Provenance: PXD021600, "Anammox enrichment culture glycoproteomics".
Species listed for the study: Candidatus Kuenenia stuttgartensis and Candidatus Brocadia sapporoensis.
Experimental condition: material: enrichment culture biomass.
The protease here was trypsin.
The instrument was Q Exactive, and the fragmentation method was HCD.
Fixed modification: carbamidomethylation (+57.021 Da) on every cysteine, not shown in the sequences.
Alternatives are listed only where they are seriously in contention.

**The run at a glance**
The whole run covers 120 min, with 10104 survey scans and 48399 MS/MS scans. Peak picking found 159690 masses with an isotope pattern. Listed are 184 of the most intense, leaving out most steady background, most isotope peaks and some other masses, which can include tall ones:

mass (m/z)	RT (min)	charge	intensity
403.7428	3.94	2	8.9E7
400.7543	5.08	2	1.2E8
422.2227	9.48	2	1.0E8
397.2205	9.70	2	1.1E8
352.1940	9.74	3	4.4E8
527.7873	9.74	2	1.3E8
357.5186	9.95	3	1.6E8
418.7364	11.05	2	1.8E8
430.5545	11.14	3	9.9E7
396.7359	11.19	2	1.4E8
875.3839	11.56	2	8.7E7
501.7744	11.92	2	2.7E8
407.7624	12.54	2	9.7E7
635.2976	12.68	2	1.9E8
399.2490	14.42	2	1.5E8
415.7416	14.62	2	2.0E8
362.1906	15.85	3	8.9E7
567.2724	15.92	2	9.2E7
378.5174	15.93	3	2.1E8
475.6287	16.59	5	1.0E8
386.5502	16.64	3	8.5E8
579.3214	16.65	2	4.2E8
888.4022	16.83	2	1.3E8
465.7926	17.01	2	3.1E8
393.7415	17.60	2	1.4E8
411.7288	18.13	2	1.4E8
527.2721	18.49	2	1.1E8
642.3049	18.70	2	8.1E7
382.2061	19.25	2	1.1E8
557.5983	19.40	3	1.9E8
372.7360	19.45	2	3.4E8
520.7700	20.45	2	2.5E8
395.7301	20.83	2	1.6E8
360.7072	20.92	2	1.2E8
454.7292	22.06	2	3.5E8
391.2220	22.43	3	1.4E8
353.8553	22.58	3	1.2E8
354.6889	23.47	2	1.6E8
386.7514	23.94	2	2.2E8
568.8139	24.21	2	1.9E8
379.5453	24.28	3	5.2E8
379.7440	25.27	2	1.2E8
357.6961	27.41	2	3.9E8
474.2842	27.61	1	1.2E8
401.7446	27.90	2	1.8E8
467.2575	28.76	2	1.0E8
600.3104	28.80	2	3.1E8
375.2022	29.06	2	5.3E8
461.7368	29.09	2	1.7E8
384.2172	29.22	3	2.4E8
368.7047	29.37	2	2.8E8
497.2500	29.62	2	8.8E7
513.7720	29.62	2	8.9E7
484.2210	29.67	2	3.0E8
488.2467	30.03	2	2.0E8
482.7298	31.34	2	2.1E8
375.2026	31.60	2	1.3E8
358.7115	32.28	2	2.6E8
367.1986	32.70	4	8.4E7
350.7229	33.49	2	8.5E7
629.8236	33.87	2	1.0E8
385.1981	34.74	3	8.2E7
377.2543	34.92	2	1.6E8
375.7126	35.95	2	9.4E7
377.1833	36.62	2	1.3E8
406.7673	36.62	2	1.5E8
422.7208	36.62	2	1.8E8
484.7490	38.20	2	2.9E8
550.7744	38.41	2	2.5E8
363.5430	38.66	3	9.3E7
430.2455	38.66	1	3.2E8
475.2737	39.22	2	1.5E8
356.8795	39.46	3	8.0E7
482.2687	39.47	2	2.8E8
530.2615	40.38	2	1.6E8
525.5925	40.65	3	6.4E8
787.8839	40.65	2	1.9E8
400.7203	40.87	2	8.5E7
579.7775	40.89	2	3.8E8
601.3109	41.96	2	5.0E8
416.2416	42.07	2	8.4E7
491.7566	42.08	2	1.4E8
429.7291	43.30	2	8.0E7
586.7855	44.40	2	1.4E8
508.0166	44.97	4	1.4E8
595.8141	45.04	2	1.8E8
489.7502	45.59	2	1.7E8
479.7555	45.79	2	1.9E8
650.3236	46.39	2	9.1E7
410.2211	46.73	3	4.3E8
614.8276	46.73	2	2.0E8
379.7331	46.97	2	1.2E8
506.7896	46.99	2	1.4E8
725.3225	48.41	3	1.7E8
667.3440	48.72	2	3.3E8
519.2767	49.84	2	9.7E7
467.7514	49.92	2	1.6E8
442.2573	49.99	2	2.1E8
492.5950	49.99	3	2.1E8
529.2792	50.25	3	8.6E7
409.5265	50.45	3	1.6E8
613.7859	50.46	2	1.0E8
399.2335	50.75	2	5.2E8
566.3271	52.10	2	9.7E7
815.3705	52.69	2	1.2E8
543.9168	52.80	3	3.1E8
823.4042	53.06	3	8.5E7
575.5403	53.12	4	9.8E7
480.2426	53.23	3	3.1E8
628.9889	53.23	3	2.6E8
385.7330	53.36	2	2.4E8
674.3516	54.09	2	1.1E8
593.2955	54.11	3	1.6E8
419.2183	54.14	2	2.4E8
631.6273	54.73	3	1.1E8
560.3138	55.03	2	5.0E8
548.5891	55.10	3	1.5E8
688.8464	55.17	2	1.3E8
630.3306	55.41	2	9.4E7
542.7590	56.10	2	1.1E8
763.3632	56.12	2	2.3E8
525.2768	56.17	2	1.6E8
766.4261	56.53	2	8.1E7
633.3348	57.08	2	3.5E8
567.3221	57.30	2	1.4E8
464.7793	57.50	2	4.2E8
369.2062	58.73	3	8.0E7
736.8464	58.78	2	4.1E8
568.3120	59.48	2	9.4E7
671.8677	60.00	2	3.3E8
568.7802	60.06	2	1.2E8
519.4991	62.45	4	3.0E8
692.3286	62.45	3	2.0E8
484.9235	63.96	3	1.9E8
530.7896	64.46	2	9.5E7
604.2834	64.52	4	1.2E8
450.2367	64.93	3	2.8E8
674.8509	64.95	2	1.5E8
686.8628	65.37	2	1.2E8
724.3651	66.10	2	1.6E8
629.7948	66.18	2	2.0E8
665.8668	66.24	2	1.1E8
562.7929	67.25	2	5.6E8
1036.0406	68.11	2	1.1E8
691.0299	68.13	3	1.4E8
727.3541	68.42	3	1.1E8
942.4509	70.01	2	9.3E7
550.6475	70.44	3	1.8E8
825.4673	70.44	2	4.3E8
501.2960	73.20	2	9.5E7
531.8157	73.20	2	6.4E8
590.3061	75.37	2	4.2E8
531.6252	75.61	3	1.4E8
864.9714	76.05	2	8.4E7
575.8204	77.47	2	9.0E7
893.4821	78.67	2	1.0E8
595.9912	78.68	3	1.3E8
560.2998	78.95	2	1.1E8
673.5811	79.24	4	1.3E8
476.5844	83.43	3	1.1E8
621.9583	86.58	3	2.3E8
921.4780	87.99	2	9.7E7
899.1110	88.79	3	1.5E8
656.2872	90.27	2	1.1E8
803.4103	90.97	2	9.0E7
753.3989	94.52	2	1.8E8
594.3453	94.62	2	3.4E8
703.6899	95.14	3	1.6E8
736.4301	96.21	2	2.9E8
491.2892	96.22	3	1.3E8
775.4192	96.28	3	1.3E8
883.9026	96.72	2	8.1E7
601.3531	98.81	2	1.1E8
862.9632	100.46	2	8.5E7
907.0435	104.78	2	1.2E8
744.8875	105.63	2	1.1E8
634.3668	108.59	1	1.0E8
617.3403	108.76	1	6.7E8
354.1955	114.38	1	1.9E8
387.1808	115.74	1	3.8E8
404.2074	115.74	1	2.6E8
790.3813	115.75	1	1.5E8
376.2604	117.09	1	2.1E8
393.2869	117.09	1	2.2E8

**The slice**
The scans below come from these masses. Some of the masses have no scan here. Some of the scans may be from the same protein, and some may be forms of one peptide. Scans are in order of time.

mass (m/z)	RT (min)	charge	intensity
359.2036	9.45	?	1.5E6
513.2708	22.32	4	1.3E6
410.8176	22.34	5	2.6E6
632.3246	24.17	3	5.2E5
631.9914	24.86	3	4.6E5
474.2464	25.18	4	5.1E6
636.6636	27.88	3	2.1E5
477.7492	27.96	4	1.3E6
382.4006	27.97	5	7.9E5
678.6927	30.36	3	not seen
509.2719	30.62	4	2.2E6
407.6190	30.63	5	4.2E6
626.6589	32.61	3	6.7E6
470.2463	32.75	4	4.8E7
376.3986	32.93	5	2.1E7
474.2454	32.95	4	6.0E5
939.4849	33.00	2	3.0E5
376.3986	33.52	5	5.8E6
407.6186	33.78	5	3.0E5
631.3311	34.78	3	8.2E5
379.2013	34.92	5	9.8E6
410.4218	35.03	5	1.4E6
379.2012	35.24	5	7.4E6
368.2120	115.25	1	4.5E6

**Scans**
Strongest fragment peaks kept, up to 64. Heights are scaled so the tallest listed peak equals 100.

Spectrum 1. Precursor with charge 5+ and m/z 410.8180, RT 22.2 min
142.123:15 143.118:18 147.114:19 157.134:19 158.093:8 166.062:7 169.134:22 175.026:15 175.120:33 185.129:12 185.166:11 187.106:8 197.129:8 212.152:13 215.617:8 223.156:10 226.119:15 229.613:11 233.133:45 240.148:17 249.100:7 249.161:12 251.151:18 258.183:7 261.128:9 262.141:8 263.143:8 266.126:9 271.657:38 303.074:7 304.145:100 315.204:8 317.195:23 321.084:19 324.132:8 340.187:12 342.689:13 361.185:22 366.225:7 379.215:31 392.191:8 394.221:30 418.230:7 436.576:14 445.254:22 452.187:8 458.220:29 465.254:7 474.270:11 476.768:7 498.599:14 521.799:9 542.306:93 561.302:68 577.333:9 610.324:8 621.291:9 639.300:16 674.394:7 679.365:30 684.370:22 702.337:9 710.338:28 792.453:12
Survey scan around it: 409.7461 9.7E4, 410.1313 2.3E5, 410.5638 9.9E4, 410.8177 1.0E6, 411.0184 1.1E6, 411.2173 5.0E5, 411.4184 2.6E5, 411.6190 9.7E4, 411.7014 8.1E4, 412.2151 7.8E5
Putative peptide: RM[+15.9949]PGVGEHQIHIHPQAAR [secure, 99%]
Assigned peaks: 158.09 y1-NH3, 175.12 y1, 223.16 IH-CO internal, 226.12 PQ internal, 229.61 b4(2+), 240.15 b2-CH4SO, 251.15 IH internal, 263.14 y5-NH3(2+), 266.13 HQ internal, 271.66 y5(2+), 304.15 b2, 317.20 y3, 324.13 GEH internal, 340.19 y6(2+), 394.22 b4-CH4SO, 436.58 y11(3+), 445.25 y4, 452.19 GEHQ internal, 458.22 b4, 465.25 y8(2+), 498.60 y13(3+), 521.80 y9(2+), 542.31 y5, 679.37 y6, 792.45 y7

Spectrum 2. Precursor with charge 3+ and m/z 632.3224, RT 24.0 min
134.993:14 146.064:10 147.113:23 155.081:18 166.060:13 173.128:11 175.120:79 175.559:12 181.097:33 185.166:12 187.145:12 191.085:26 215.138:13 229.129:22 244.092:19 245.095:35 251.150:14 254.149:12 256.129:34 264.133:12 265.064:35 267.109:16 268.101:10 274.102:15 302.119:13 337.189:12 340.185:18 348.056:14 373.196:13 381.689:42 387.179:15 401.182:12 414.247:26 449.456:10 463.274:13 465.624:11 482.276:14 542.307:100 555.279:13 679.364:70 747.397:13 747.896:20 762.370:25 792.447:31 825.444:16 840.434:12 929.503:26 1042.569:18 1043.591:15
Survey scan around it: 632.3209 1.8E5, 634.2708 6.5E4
Putative peptide: M[+15.9949]PGVGEHQIHIHPQAAR at M+1 [favoured, 65%]; else MP[+15.9949]GVGEHQIHIHPQAAR at M+1 [outside chance, 30%]
Assigned peaks, taking the likeliest candidate: 155.08 PG internal, 175.12 y1, 181.10 b2-CH4SO, 229.13 y2-NH3, 245.10 b2, 251.15 IH internal, 254.15 PGV internal, 267.11 EH internal, 302.12 b3, 337.19 b4-CH4SO, 340.19 y6(2+), 401.18 b4, 542.31 y5, 679.36 y6, 747.40 y13(2+), 747.90 y13(2+) isotope, 792.45 y7, 825.44 y15(2+), 929.50 y8

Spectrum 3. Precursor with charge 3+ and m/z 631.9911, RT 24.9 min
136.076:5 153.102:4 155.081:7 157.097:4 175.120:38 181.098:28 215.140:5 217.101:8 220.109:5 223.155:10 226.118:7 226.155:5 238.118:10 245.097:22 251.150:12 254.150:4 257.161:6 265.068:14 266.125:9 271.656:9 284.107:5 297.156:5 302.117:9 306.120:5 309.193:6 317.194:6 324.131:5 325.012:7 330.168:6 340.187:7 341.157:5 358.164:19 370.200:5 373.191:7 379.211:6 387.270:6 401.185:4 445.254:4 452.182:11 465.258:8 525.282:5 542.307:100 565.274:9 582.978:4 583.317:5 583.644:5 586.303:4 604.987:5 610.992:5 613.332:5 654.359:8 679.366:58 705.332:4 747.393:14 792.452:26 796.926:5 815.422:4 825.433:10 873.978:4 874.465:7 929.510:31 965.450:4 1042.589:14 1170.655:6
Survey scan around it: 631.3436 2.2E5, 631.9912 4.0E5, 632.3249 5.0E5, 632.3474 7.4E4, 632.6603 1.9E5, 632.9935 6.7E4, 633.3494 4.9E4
Compared with scan 1, the neutral mass is about 156.10 Da lighter. The peaks in common include scan 1's y3, y4, y5, y5(2+), y6, y6(2+), y7 and y8(2+). Moved by the same mass: scan 1's b4 to 302.12 (b3 here).
Putative peptide: M[+15.9949]PGVGEHQIHIHPQAAR [secure, 98%]
Assigned peaks: 155.08 PG internal, 157.10 GV internal, 175.12 y1, 181.10 b2-CH4SO, 217.10 a2, 223.16 IH-CO internal, 226.12 PQ internal, 238.12 b3-CH4SO, 245.10 b2, 251.15 IH internal, 254.15 PGV internal, 266.13 HQ internal, 271.66 y5(2+), 284.11 b3-H2O, 297.16 PQA internal, 302.12 b3, 306.12 GEH-H2O internal, 317.19 y3, 324.13 GEH internal, 340.19 y6(2+), 373.19 a4, 379.21 HQI internal, 401.19 b4, 445.25 y4, 465.26 y8(2+), 525.28 y5-NH3, 542.31 y5, 582.98 y16(3+), 583.32 y16(3+) isotope, 654.36 y11(2+), 679.37 y6, 747.39 y13(2+), 792.45 y7, 796.93 y14(2+), 825.43 y15(2+), 929.51 y8, 965.45 b9, 1042.59 y9, 1170.66 y10

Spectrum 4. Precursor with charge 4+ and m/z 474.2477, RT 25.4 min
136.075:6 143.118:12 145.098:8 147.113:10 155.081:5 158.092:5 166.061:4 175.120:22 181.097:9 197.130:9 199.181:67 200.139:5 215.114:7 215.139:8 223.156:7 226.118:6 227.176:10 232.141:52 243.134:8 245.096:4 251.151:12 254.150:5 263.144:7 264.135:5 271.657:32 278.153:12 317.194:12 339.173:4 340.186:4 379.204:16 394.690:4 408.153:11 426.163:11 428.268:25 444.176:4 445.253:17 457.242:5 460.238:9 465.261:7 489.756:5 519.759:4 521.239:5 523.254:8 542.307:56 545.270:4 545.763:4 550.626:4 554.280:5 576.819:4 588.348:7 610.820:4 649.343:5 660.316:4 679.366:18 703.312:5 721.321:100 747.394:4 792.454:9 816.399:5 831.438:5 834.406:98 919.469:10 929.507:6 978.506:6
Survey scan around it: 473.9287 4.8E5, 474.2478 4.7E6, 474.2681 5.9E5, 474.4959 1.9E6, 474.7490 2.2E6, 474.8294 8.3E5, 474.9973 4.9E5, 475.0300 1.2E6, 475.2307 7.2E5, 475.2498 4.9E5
Same neutral mass as scan 3, in a different charge state. Recurring here: that scan's y5, y5(2+), y6, y6(2+), y7, y8, y8(2+) and y13(2+).
Putative peptide: M[+15.9949]PGVGEHQIHIHPQAAR [probable, 95%]; else MP[+15.9949]GVGEHQIHIHPQAAR [outside chance, 5%]
Assigned peaks, taking the likeliest candidate: 158.09 y1-NH3, 175.12 y1, 181.10 b2-CH4SO, 245.10 b2, 254.15 PGV internal, 263.14 y5-NH3(2+), 271.66 y5(2+), 317.19 y3, 340.19 y6(2+), 445.25 y4, 465.26 y8(2+), 523.25 b6-CH4SO, 542.31 y5, 550.63 y15(3+), 660.32 b7-CH4SO, 679.37 y6, 747.39 y13(2+), 792.45 y7, 816.40 b15-NH3(2+), 929.51 y8

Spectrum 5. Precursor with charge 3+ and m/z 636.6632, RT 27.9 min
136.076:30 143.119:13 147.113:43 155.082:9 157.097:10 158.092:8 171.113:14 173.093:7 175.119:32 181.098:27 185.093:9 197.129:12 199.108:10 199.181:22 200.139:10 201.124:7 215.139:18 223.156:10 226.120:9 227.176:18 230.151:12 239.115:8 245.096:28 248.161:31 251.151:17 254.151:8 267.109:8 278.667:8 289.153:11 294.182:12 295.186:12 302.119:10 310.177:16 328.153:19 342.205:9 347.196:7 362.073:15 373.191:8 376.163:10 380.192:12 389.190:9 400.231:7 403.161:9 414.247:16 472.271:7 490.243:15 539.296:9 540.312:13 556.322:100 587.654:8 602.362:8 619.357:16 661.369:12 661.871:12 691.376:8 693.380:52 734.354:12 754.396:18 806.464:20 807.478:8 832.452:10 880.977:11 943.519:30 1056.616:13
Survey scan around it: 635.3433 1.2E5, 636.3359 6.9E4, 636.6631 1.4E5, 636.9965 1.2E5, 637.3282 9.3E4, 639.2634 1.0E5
Putative peptide: not identified

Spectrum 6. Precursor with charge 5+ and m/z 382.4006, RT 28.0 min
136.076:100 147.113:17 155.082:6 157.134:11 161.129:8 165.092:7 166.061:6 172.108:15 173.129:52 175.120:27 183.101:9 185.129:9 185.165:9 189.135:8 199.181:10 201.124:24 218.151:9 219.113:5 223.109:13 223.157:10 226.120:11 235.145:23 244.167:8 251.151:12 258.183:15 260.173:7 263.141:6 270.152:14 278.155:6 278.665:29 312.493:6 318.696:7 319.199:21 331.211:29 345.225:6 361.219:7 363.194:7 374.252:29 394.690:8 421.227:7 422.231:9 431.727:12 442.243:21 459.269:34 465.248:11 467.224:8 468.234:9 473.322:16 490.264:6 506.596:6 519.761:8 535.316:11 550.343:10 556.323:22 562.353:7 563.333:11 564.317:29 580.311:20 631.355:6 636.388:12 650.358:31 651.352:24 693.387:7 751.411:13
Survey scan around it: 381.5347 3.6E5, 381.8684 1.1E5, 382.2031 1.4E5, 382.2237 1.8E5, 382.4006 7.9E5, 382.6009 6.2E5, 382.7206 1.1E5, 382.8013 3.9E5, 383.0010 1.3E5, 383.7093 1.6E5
Putative peptide: M[+15.9949]PGVGEHQIHIHPQAAR[+14.0157] [outside chance, 20%]; else MP[+15.9949]GVGEHQIHIHPQAAR[+14.0157] [outside chance, 15%]; else another sequence or form [favoured, 65%]
Assigned peaks, taking the likeliest candidate: 172.11 y1-NH3, 189.14 y1, 260.17 y2, 270.15 y5-NH3(2+), 278.67 y5(2+), 331.21 y3, 442.24 y4-NH3, 459.27 y4, 556.32 y5, 693.39 y6

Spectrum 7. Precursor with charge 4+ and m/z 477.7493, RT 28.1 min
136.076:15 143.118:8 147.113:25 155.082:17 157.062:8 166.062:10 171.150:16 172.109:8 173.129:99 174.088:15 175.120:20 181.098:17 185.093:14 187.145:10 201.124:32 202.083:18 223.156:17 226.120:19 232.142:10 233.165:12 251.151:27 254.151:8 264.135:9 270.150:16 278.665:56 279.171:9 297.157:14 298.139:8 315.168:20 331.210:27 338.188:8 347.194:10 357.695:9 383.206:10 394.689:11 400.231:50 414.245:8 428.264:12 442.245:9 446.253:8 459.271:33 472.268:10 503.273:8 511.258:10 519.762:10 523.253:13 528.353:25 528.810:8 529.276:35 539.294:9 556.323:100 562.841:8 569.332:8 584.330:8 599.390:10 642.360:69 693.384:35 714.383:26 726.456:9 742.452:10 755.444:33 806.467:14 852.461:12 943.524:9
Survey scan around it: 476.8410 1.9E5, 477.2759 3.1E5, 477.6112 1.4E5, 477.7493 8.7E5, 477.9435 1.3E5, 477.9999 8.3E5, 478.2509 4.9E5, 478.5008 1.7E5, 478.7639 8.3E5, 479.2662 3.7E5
Relative to scan 4, the neutral mass is about 14.01 Da heavier. Shifted by that mass, divided by the ion's charge: scan 4's y4 to 459.27, y5 to 556.32, y5(2+) to 278.67, y6 to 693.38, y6(2+) to 347.19.
Putative peptide: M[+15.9949]PGVGEHQIHIHPQAAR[+14.0157] [uncertain, 55%]; else MP[+15.9949]GVGEHQIHIHPQAAR[+14.0157] [outside chance, 15%]; else another sequence or form [outside chance, 30%]
Assigned peaks, taking the likeliest candidate: 172.11 y1-NH3, 181.10 b2-CH4SO, 254.15 PGV internal, 270.15 y5-NH3(2+), 278.67 y5(2+), 297.16 PQA internal, 331.21 y3, 347.19 y6(2+), 442.25 y4-NH3, 459.27 y4, 472.27 y8(2+), 503.27 y13(3+), 523.25 b6-CH4SO, 528.81 y9(2+), 539.29 y5-NH3, 556.32 y5, 584.33 y10-NH3(2+), 693.38 y6, 806.47 y7, 943.52 y8

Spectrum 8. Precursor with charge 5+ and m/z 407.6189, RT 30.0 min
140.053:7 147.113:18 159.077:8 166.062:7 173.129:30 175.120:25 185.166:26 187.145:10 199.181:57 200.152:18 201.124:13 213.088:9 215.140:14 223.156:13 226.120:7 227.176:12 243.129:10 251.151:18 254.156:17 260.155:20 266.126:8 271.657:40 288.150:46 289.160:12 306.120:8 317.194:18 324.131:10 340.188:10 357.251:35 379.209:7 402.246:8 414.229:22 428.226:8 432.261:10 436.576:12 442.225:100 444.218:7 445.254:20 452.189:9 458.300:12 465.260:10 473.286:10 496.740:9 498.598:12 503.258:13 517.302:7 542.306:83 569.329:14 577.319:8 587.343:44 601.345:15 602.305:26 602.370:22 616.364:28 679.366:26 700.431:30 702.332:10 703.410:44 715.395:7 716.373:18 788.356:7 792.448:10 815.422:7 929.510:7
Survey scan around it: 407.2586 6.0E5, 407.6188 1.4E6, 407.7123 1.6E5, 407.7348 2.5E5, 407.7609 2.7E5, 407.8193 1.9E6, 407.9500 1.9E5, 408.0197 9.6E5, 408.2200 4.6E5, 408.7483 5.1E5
Relative to scan 1, this peptide measures about 16.00 Da lighter. Recurring here: scan 1's y5, y5(2+), y6, y6(2+), y7, y8(2+), y11(3+) and y13(3+). Shifted by that mass: scan 1's b2 to 288.15, b4 to 442.23.
Putative peptide: RMPGVGEHQIHIHPQAAR [secure, 99%]
Assigned peaks: 175.12 y1, 260.16 a2, 271.66 y5(2+), 288.15 b2, 306.12 GEH-H2O internal, 317.19 y3, 324.13 GEH internal, 340.19 y6(2+), 379.21 HQI internal, 414.23 a4, 428.23 y4-NH3, 436.58 y11(3+), 442.23 b4, 445.25 y4, 452.19 GEHQ internal, 465.26 y8(2+), 496.74 b9(2+), 498.60 y13(3+), 542.31 y5, 577.32 y10-NH3(2+), 679.37 y6, 792.45 y7, 929.51 y8

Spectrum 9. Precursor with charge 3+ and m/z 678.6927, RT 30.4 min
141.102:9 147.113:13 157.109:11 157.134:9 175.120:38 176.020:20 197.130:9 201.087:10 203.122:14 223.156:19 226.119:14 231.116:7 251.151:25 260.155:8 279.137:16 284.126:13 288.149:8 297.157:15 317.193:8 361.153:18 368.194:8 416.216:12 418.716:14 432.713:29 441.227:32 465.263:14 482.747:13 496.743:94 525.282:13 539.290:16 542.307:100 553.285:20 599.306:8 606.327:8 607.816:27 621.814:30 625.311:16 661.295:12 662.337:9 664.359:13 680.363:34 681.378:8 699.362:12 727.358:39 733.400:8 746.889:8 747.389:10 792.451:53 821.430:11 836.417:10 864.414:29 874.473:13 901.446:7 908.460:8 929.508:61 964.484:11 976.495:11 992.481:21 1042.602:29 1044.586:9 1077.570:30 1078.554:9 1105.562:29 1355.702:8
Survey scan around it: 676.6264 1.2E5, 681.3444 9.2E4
The same neutral mass as scan 8, at another charge and at about the same time. Recurring here: that scan's b2, b9(2+), y1, y3, y5, y7, y8 and y8(2+).
Putative peptide: RMPGVGEHQIHIHPQAAR [secure, 99%]
Assigned peaks: 157.11 y1-H2O, 175.12 y1, 223.16 IH-CO internal, 226.12 PQ internal, 251.15 IH internal, 260.16 a2, 288.15 b2, 297.16 PQA internal, 317.19 y3, 368.19 PQAA internal, 432.71 b8(2+), 465.26 y8(2+), 496.74 b9(2+), 525.28 y5-NH3, 542.31 y5, 553.29 b10(2+), 621.81 b11(2+), 662.34 y6-NH3, 699.36 a7, 727.36 b7, 746.89 b13(2+), 747.39 y13(2+), 792.45 y7, 836.42 a8, 864.41 b8, 929.51 y8, 964.48 a9, 992.48 b9, 1042.60 y9, 1077.57 a10, 1105.56 b10, 1355.70 b12

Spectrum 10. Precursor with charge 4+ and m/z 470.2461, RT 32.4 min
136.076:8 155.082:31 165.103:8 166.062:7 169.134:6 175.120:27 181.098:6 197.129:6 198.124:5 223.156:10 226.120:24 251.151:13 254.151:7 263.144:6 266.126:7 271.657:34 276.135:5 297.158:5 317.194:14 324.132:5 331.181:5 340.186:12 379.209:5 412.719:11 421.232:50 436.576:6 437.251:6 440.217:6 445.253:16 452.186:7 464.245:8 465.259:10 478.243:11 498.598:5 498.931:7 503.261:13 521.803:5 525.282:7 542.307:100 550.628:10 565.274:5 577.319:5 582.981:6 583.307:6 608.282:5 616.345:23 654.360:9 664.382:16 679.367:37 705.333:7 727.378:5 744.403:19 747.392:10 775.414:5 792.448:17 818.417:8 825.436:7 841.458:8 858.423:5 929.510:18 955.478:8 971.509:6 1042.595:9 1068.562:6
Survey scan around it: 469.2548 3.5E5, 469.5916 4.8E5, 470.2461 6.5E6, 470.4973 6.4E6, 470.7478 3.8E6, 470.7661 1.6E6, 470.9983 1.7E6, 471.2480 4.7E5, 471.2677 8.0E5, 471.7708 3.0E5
Relative to scan 3, the neutral mass is about 16.00 Da lighter. Shared peaks include scan 3's y7, y8, y8(2+), y9, y11(2+), y13(2+), y15(2+) and y16(3+).
Putative peptide: MPGVGEHQIHIHPQAAR [secure, 99%]
Assigned peaks: 155.08 PG internal, 175.12 y1, 198.12 PQ-CO internal, 223.16 IH-CO internal, 226.12 PQ internal, 251.15 IH internal, 254.15 PGV internal, 263.14 y5-NH3(2+), 266.13 HQ internal, 271.66 y5(2+), 297.16 PQA internal, 317.19 y3, 324.13 GEH internal, 340.19 y6(2+), 379.21 HQI internal, 436.58 y11(3+), 440.22 PGVGE internal, 445.25 y4, 465.26 y8(2+), 498.60 y13(3+), 498.93 y13(3+) isotope, 521.80 y9(2+), 525.28 y5-NH3, 542.31 y5, 550.63 y15(3+), 577.32 y10-NH3(2+), 582.98 y16(3+), 654.36 y11(2+), 679.37 y6, 747.39 y13(2+), 792.45 y7, 825.44 y15(2+), 929.51 y8, 1042.60 y9

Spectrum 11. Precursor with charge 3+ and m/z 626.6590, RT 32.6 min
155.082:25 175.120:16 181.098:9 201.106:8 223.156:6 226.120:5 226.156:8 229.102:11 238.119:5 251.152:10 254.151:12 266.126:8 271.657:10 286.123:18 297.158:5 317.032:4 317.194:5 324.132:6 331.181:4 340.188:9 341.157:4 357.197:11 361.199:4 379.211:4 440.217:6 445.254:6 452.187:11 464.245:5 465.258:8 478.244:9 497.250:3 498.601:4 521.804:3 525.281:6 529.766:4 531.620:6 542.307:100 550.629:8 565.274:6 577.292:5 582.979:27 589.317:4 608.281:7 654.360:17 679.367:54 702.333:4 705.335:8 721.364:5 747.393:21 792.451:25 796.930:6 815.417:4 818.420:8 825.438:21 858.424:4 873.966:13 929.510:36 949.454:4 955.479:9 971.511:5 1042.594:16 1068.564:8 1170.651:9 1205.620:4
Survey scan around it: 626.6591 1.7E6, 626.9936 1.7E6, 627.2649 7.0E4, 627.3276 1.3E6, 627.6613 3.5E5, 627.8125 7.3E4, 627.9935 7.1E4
The same neutral mass as scan 10, in a different charge state and at about the same time. The peaks in common include scan 10's y8(2+), y9, y9(2+), y11(2+), y13(2+), y15(2+), y15(3+) and y16(3+).
Putative peptide: MPGVGEHQIHIHPQAAR [secure, 99%]
Assigned peaks: 155.08 PG internal, 175.12 y1, 201.11 a2, 223.16 IH-CO internal, 226.12 PQ internal, 229.10 b2, 251.15 IH internal, 254.15 PGV internal, 266.13 HQ internal, 271.66 y5(2+), 286.12 b3, 297.16 PQA internal, 317.19 y3, 324.13 GEH internal, 340.19 y6(2+), 379.21 HQI internal, 440.22 PGVGE internal, 445.25 y4, 452.19 GEHQ internal, 465.26 y8(2+), 521.80 y9(2+), 525.28 y5-NH3, 531.62 y14(3+), 542.31 y5, 550.63 y15(3+), 582.98 y16(3+), 654.36 y11(2+), 679.37 y6, 747.39 y13(2+), 792.45 y7, 796.93 y14(2+), 825.44 y15(2+), 873.97 y16(2+), 929.51 y8, 949.45 b9, 1042.59 y9, 1170.65 y10

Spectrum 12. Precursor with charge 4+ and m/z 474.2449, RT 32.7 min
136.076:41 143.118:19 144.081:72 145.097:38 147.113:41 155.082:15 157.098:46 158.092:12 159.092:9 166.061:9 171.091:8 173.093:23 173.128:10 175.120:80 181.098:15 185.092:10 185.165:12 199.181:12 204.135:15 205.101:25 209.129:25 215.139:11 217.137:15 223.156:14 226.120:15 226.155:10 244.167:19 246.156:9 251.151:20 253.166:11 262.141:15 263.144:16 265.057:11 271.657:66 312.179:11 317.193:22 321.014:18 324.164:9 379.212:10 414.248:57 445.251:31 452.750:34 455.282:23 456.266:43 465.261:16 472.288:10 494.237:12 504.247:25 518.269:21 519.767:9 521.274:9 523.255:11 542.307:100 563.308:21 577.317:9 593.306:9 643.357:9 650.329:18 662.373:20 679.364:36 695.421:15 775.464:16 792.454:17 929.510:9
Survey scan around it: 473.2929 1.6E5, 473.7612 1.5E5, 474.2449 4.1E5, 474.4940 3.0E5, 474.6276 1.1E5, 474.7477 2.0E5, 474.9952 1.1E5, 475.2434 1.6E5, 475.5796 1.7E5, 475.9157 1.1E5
The same neutral mass as scan 3, in a different charge state, but 8 min later. The peaks in common include that scan's y3, y4, y5, y5(2+), y6, y7, y8 and y8(2+).
Putative peptide: M[+15.9949]PGVGEHQIHIHPQAAR [probable, 95%]
Assigned peaks: 158.09 y1-NH3, 175.12 y1, 181.10 b2-CH4SO, 246.16 y2, 263.14 y5-NH3(2+), 271.66 y5(2+), 317.19 y3, 379.21 HQI internal, 445.25 y4, 465.26 y8(2+), 523.26 b6-CH4SO, 542.31 y5, 577.32 y10-NH3(2+), 679.36 y6, 792.45 y7, 929.51 y8

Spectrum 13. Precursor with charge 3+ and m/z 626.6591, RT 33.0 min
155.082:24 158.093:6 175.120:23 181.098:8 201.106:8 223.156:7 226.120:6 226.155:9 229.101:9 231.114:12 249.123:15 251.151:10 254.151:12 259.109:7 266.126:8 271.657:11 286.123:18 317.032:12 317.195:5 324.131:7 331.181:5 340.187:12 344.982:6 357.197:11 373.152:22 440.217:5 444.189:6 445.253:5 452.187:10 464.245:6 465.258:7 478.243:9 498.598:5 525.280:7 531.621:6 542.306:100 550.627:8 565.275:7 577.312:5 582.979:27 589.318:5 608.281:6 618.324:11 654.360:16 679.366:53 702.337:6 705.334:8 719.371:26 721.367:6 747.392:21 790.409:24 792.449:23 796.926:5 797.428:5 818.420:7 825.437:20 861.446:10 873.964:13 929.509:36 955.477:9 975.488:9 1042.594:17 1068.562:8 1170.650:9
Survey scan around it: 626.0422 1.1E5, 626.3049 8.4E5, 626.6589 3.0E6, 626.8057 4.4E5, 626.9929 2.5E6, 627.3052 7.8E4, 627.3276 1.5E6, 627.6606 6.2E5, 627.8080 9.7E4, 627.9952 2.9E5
The same neutral mass as scan 10, in a different charge state. The peaks in common include scan 10's y8, y8(2+), y9, y11(2+), y13(2+), y15(2+), y15(3+) and y16(3+).
Putative peptide: MPGVGEHQIHIHPQAAR [secure, 99%]
Assigned peaks: 155.08 PG internal, 158.09 y1-NH3, 175.12 y1, 201.11 a2, 223.16 IH-CO internal, 226.12 PQ internal, 229.10 b2, 251.15 IH internal, 254.15 PGV internal, 266.13 HQ internal, 271.66 y5(2+), 286.12 b3, 317.20 y3, 324.13 GEH internal, 340.19 y6(2+), 440.22 PGVGE internal, 445.25 y4, 452.19 GEHQ internal, 465.26 y8(2+), 525.28 y5-NH3, 531.62 y14(3+), 542.31 y5, 550.63 y15(3+), 577.31 y10-NH3(2+), 582.98 y16(3+), 654.36 y11(2+), 679.37 y6, 747.39 y13(2+), 792.45 y7, 796.93 y14(2+), 797.43 y14(2+) isotope, 825.44 y15(2+), 873.96 y16(2+), 929.51 y8, 1042.59 y9, 1170.65 y10

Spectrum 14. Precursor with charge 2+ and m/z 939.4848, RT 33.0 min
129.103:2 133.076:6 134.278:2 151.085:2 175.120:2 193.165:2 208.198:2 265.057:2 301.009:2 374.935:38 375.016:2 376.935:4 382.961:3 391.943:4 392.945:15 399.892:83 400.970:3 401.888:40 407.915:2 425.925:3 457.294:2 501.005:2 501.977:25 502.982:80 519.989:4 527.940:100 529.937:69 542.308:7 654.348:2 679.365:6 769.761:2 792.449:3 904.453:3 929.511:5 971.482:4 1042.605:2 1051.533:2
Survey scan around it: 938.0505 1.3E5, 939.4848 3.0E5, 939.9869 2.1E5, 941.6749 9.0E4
Same neutral mass as scan 11, at another charge and at about the same time. Shared peaks include scan 11's y1, y5, y6, y7, y8, y9 and y11(2+).
Putative peptide: MPGVGEHQIHIHPQAAR [probable, 90%]
Assigned peaks: 175.12 y1, 542.31 y5, 654.35 y11(2+), 679.37 y6, 792.45 y7, 929.51 y8, 1042.61 y9

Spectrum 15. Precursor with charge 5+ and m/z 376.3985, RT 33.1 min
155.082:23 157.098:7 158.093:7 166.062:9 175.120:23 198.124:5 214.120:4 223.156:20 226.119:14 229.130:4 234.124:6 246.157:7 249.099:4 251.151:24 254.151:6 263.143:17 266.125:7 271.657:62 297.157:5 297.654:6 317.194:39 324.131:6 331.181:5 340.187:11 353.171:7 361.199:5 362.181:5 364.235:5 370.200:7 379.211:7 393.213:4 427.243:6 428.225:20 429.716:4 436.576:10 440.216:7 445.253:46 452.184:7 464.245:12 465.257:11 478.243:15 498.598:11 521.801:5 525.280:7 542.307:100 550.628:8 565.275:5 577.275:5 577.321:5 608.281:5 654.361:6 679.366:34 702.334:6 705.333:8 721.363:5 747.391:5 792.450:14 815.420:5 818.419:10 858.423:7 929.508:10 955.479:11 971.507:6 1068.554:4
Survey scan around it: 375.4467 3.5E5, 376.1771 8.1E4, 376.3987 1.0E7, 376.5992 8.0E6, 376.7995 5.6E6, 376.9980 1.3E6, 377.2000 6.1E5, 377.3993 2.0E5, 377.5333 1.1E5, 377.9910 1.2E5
The same neutral mass as scan 13, at another charge and at about the same time. The peaks in common include scan 13's y6, y6(2+), y7, y8, y8(2+), y11(2+), y13(2+) and y15(3+).
Putative peptide: MPGVGEHQIHIHPQAAR [secure, 99%]
Assigned peaks: 155.08 PG internal, 157.10 GV internal, 158.09 y1-NH3, 175.12 y1, 198.12 PQ-CO internal, 214.12 GVG internal, 223.16 IH-CO internal, 226.12 PQ internal, 229.13 y2-NH3, 246.16 y2, 251.15 IH internal, 254.15 PGV internal, 263.14 y5-NH3(2+), 266.13 HQ internal, 271.66 y5(2+), 297.16 PQA internal, 317.19 y3, 324.13 GEH internal, 340.19 y6(2+), 364.24 IHI internal, 379.21 HQI internal, 427.24 y4-H2O, 428.23 y4-NH3, 436.58 y11(3+), 440.22 PGVGE internal, 445.25 y4, 465.26 y8(2+), 498.60 y13(3+), 521.80 y9(2+), 525.28 y5-NH3, 542.31 y5, 550.63 y15(3+), 577.28 PGVGEH internal, 577.32 y10-NH3(2+), 654.36 y11(2+), 679.37 y6, 747.39 y13(2+), 792.45 y7, 929.51 y8

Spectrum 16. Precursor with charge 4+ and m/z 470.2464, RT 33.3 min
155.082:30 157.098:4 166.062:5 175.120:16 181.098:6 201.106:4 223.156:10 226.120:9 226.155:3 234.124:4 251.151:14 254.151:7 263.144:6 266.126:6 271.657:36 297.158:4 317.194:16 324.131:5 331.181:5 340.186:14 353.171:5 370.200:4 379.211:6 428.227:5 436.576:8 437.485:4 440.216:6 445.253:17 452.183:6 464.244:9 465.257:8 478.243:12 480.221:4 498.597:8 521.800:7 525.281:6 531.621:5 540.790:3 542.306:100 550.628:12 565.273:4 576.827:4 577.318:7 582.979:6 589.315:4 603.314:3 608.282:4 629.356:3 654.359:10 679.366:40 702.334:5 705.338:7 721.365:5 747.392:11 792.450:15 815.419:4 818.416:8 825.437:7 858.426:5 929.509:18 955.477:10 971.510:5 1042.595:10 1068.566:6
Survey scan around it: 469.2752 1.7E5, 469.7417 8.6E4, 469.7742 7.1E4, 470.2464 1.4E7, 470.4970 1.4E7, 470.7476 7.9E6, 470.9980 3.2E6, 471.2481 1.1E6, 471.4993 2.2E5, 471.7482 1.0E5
The same neutral mass as scan 15, in a different charge state and at about the same time. Shared peaks include scan 15's y8, y8(2+), y9(2+), y11(2+), y11(3+), y13(2+), y13(3+) and y15(3+).
Putative peptide: MPGVGEHQIHIHPQAAR [secure, 99%]
Assigned peaks: 155.08 PG internal, 157.10 GV internal, 175.12 y1, 201.11 a2, 223.16 IH-CO internal, 226.12 PQ internal, 251.15 IH internal, 254.15 PGV internal, 263.14 y5-NH3(2+), 266.13 HQ internal, 271.66 y5(2+), 297.16 PQA internal, 317.19 y3, 324.13 GEH internal, 340.19 y6(2+), 379.21 HQI internal, 428.23 y4-NH3, 436.58 y11(3+), 437.49 y16(4+), 440.22 PGVGE internal, 445.25 y4, 465.26 y8(2+), 498.60 y13(3+), 521.80 y9(2+), 525.28 y5-NH3, 531.62 y14(3+), 542.31 y5, 550.63 y15(3+), 577.32 y10-NH3(2+), 582.98 y16(3+), 654.36 y11(2+), 679.37 y6, 747.39 y13(2+), 792.45 y7, 825.44 y15(2+), 929.51 y8, 1042.60 y9

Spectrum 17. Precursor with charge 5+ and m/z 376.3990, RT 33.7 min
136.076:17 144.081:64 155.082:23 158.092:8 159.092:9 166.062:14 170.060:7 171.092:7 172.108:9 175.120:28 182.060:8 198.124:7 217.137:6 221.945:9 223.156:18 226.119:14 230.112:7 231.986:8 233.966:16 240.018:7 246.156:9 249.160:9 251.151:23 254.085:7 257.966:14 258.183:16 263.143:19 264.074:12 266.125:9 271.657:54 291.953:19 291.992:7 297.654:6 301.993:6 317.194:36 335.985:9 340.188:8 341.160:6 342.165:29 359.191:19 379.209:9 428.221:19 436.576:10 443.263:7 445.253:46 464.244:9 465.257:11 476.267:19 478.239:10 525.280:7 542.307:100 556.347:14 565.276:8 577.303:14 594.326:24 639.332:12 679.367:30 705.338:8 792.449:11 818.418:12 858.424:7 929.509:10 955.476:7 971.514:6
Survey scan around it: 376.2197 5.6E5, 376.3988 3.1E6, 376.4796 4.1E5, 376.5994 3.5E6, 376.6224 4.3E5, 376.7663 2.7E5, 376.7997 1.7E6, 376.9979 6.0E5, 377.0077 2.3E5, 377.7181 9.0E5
The same neutral mass as scan 16, at another charge and at about the same time. Shared peaks include scan 16's y5, y5(2+), y6, y6(2+), y7, y8, y8(2+) and y11(3+).
Putative peptide: MPGVGEHQIHIHPQAAR [secure, 99%]
Assigned peaks: 158.09 y1-NH3, 175.12 y1, 246.16 y2, 263.14 y5-NH3(2+), 271.66 y5(2+), 317.19 y3, 340.19 y6(2+), 379.21 HQI internal, 436.58 y11(3+), 445.25 y4, 465.26 y8(2+), 525.28 y5-NH3, 542.31 y5, 679.37 y6, 792.45 y7, 929.51 y8

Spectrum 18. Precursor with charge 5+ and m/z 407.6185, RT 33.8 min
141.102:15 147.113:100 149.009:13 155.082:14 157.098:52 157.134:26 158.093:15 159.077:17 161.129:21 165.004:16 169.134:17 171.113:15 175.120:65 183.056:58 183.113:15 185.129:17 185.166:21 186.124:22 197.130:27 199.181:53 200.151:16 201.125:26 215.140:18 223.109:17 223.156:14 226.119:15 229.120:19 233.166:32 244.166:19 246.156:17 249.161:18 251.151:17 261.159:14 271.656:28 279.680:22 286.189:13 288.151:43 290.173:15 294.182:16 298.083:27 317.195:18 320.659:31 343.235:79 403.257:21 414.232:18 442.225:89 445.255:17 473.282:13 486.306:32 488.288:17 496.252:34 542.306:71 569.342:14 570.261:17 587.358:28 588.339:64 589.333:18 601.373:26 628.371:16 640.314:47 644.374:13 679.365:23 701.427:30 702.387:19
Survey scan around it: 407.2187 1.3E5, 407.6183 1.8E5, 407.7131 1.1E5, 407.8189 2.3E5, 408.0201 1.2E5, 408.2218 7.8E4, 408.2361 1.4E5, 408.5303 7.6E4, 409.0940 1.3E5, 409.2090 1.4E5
The same neutral mass as scan 9, at another charge, but 3 min later. The peaks in common include scan 9's b2, y1, y3 and y5.
Putative peptide: RMPGVGEHQIHIHPQAAR [probable, 90%]
Assigned peaks: 158.09 y1-NH3, 175.12 y1, 246.16 y2, 271.66 y5(2+), 288.15 b2, 317.20 y3, 414.23 a4, 442.23 b4, 445.26 y4, 542.31 y5, 679.37 y6

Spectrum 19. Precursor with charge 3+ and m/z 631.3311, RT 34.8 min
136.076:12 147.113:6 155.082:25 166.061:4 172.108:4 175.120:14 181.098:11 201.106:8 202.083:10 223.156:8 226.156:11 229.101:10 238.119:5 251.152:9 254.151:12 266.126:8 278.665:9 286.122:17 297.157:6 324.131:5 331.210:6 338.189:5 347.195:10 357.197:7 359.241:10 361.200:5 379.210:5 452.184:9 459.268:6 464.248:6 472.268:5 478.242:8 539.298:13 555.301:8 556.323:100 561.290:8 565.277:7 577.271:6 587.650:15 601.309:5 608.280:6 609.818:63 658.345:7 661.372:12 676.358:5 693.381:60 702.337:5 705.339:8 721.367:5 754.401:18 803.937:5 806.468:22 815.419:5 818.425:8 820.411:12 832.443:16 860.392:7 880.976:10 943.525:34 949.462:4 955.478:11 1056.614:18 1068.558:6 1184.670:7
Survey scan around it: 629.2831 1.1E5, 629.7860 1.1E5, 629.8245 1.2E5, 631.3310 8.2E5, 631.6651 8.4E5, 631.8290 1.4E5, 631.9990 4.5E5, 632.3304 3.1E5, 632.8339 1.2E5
Relative to scan 17, the neutral mass is about 14.01 Da heavier. Moved by the same mass, divided by the ion's charge: scan 17's y3 to 331.21, y4 to 459.27, y5 to 556.32, y5(2+) to 278.67, y6 to 693.38.
Putative peptide: MPGVGEHQIHIHPQAAR[+14.0157] [uncertain, 55%]; else another sequence or form [uncertain, 45%]
Assigned peaks: 155.08 PG internal, 172.11 y1-NH3, 201.11 a2, 223.16 IH-CO internal, 229.10 b2, 251.15 IH internal, 254.15 PGV internal, 266.13 HQ internal, 278.67 y5(2+), 286.12 b3, 297.16 PQA internal, 324.13 GEH internal, 331.21 y3, 347.20 y6(2+), 379.21 HQI internal, 459.27 y4, 472.27 y8(2+), 539.30 y5-NH3, 555.30 y15(3+), 556.32 y5, 577.27 PGVGEH internal, 587.65 y16(3+), 661.37 y11(2+), 676.36 y6-NH3, 693.38 y6, 754.40 y13(2+), 803.94 y14(2+), 806.47 y7, 832.44 y15(2+), 880.98 y16(2+), 943.53 y8, 949.46 b9, 1056.61 y9, 1184.67 y10

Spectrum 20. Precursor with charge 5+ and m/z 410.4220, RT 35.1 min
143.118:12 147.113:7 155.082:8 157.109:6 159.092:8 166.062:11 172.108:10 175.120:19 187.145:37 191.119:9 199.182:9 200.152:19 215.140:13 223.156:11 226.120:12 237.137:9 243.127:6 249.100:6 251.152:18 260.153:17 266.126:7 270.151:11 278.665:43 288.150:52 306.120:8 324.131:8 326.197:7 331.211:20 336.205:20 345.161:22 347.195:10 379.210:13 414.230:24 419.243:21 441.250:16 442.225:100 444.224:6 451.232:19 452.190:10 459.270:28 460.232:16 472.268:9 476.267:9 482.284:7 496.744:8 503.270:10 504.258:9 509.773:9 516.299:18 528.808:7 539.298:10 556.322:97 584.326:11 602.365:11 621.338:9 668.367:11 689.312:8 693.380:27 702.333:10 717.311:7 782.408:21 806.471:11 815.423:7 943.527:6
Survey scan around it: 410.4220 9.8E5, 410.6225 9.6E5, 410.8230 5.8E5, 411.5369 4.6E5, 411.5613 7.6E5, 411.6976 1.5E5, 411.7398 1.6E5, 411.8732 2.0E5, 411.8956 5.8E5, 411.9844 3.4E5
Against scan 8, the neutral mass is about 14.02 Da heavier. Recurring here: that scan's b2, b4 and b9(2+). Shifted by that mass, divided by the ion's charge: scan 8's y3 to 331.21, y4 to 459.27, y5 to 556.32, y5(2+) to 278.67, y6 to 693.38.
Putative peptide: RMPGVGEHQIHIHPQAAR[+14.0157] [favoured, 70%]; else another sequence or form [outside chance, 30%]
Assigned peaks: 155.08 PG internal, 172.11 y1-NH3, 223.16 IH-CO internal, 226.12 PQ internal, 251.15 IH internal, 260.15 a2, 266.13 HQ internal, 270.15 y5-NH3(2+), 278.67 y5(2+), 288.15 b2, 306.12 GEH-H2O internal, 324.13 GEH internal, 331.21 y3, 347.20 y6(2+), 379.21 HQI internal, 414.23 a4, 441.25 y11(3+), 442.23 b4, 452.19 GEHQ internal, 459.27 y4, 472.27 y8(2+), 476.27 IHPQ internal, 496.74 b9(2+), 503.27 y13(3+), 528.81 y9(2+), 539.30 y5-NH3, 556.32 y5, 584.33 y10-NH3(2+), 693.38 y6, 806.47 y7, 943.53 y8

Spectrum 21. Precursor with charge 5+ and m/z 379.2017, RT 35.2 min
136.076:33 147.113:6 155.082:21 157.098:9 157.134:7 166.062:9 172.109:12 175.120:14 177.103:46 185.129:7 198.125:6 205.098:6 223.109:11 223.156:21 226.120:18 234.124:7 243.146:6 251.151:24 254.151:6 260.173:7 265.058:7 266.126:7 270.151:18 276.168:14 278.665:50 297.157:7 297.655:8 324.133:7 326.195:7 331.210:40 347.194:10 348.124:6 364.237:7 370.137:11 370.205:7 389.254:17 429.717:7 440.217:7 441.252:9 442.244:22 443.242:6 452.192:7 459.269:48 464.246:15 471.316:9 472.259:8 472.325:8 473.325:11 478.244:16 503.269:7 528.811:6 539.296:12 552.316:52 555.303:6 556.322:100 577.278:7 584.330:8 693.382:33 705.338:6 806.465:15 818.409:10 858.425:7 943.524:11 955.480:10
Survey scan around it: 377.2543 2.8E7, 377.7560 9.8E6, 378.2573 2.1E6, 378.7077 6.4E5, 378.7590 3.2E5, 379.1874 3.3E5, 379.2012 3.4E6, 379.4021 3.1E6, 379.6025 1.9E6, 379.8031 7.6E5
Against scan 17, the neutral mass is about 14.01 Da heavier. Moved by the same mass, divided by the ion's charge: scan 17's y2 to 260.17, y3 to 331.21, y4 to 459.27, y5 to 556.32, y5(2+) to 278.67.
Putative peptide: MPGVGEHQIHIHPQAAR[+14.0157] [favoured, 75%]; else another sequence or form [outside chance, 25%]
Assigned peaks: 155.08 PG internal, 157.10 GV internal, 172.11 y1-NH3, 198.13 PQ-CO internal, 223.16 IH-CO internal, 226.12 PQ internal, 243.15 y2-NH3, 251.15 IH internal, 254.15 PGV internal, 260.17 y2, 266.13 HQ internal, 270.15 y5-NH3(2+), 278.67 y5(2+), 297.16 PQA internal, 324.13 GEH internal, 331.21 y3, 347.19 y6(2+), 364.24 IHI internal, 440.22 PGVGE internal, 441.25 y11(3+), 442.24 y4-NH3, 452.19 GEHQ internal, 459.27 y4, 503.27 y13(3+), 528.81 y9(2+), 539.30 y5-NH3, 555.30 y15(3+), 556.32 y5, 577.28 PGVGEH internal, 584.33 y10-NH3(2+), 693.38 y6, 806.47 y7, 943.52 y8

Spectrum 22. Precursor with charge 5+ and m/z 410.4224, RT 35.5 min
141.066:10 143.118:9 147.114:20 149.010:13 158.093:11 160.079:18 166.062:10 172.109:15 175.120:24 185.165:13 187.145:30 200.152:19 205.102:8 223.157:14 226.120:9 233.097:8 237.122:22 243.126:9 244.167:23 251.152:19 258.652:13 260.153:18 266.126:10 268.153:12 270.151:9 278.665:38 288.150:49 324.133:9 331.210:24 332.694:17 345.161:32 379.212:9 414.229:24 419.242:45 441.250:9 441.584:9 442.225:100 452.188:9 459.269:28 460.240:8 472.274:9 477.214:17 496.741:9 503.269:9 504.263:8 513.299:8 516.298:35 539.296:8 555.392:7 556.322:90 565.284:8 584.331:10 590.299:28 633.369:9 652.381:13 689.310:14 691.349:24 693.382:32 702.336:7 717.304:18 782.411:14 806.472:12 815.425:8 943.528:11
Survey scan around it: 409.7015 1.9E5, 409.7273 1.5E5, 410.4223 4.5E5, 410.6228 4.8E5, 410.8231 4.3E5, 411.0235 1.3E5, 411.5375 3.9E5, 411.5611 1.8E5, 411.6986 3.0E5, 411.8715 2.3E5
Putative peptide: RMPGVGEHQIHIHPQAAR[+14.0157] [uncertain, 50%]; else another sequence or form [uncertain, 50%]
Assigned peaks: 172.11 y1-NH3, 223.16 IH-CO internal, 226.12 PQ internal, 251.15 IH internal, 260.15 a2, 266.13 HQ internal, 270.15 y5-NH3(2+), 278.67 y5(2+), 288.15 b2, 324.13 GEH internal, 331.21 y3, 379.21 HQI internal, 414.23 a4, 441.25 y11(3+), 441.58 y11(3+) isotope, 442.23 b4, 452.19 GEHQ internal, 459.27 y4, 496.74 b9(2+), 503.27 y13(3+), 539.30 y5-NH3, 556.32 y5, 584.33 y10-NH3(2+), 693.38 y6, 806.47 y7, 943.53 y8

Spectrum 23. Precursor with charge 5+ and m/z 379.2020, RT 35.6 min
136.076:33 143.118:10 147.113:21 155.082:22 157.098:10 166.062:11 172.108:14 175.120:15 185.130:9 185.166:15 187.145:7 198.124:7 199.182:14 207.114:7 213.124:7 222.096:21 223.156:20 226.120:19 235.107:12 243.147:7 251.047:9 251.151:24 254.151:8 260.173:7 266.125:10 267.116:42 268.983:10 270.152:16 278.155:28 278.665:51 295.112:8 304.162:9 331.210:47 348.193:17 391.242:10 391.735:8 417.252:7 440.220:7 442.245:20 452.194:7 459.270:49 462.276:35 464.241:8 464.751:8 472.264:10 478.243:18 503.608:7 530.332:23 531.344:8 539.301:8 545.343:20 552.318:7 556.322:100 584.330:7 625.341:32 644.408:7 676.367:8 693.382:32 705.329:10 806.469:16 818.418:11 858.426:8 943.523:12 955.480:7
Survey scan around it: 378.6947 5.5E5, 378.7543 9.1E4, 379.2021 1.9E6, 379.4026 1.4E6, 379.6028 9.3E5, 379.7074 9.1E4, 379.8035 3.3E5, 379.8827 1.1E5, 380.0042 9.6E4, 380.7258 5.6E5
Putative peptide: MPGVGEHQIHIHPQAAR[+14.0157] [outside chance, 35%]; else another sequence or form [favoured, 65%]
Assigned peaks: 172.11 y1-NH3, 243.15 y2-NH3, 254.15 PGV internal, 260.17 y2, 270.15 y5-NH3(2+), 278.67 y5(2+), 331.21 y3, 442.25 y4-NH3, 452.19 GEHQ internal, 459.27 y4, 472.26 y8(2+), 539.30 y5-NH3, 556.32 y5, 584.33 y10-NH3(2+), 693.38 y6, 806.47 y7, 943.52 y8

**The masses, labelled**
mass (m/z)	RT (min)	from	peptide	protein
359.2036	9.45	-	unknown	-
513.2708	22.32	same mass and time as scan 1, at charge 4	RM[+15.9949]PGVGEHQIHIHPQAAR	narG
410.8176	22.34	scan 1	RM[+15.9949]PGVGEHQIHIHPQAAR	narG
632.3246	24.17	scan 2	M[+15.9949]PGVGEHQIHIHPQAAR at M+1 (site uncertain)	narG
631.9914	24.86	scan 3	M[+15.9949]PGVGEHQIHIHPQAAR	narG
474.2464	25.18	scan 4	M[+15.9949]PGVGEHQIHIHPQAAR (site uncertain)	narG
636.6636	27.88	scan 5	unknown	-
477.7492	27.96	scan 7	M[+15.9949]PGVGEHQIHIHPQAAR[+14.0157] (uncertain)	narG, if the peptide is right
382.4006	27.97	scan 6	M[+15.9949]PGVGEHQIHIHPQAAR[+14.0157] (only a guess)	narG, if the peptide is right
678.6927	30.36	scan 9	RMPGVGEHQIHIHPQAAR	narG
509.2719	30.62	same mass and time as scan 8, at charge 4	RMPGVGEHQIHIHPQAAR	narG
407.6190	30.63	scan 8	RMPGVGEHQIHIHPQAAR	narG
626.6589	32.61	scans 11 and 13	MPGVGEHQIHIHPQAAR	narG
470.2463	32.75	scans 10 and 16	MPGVGEHQIHIHPQAAR	narG
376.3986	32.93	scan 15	MPGVGEHQIHIHPQAAR	narG
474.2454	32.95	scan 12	M[+15.9949]PGVGEHQIHIHPQAAR	narG
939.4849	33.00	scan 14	MPGVGEHQIHIHPQAAR	narG
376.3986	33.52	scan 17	MPGVGEHQIHIHPQAAR	narG
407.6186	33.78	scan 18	RMPGVGEHQIHIHPQAAR	narG
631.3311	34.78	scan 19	MPGVGEHQIHIHPQAAR[+14.0157] (uncertain)	narG, if the peptide is right
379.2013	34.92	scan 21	MPGVGEHQIHIHPQAAR[+14.0157] (uncertain)	narG, if the peptide is right
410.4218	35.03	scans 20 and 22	RMPGVGEHQIHIHPQAAR[+14.0157] (uncertain)	narG, if the peptide is right
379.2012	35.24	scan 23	MPGVGEHQIHIHPQAAR[+14.0157] (only a guess)	narG, if the peptide is right
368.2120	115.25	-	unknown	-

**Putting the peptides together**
- Scans 1, 2, 3, 4, 8, 9, 10, 11, 12, 13, 14, 15, 16, 17 and 18: 2 peptides of Nitrite oxidoreductase subunit A (narG, Q1PZD8, Kuenenia stuttgartiensis). These scans cover residues 948-965 of its 1148 residues. Scans 6, 7, 19, 20, 21, 22 and 23 may belong here too.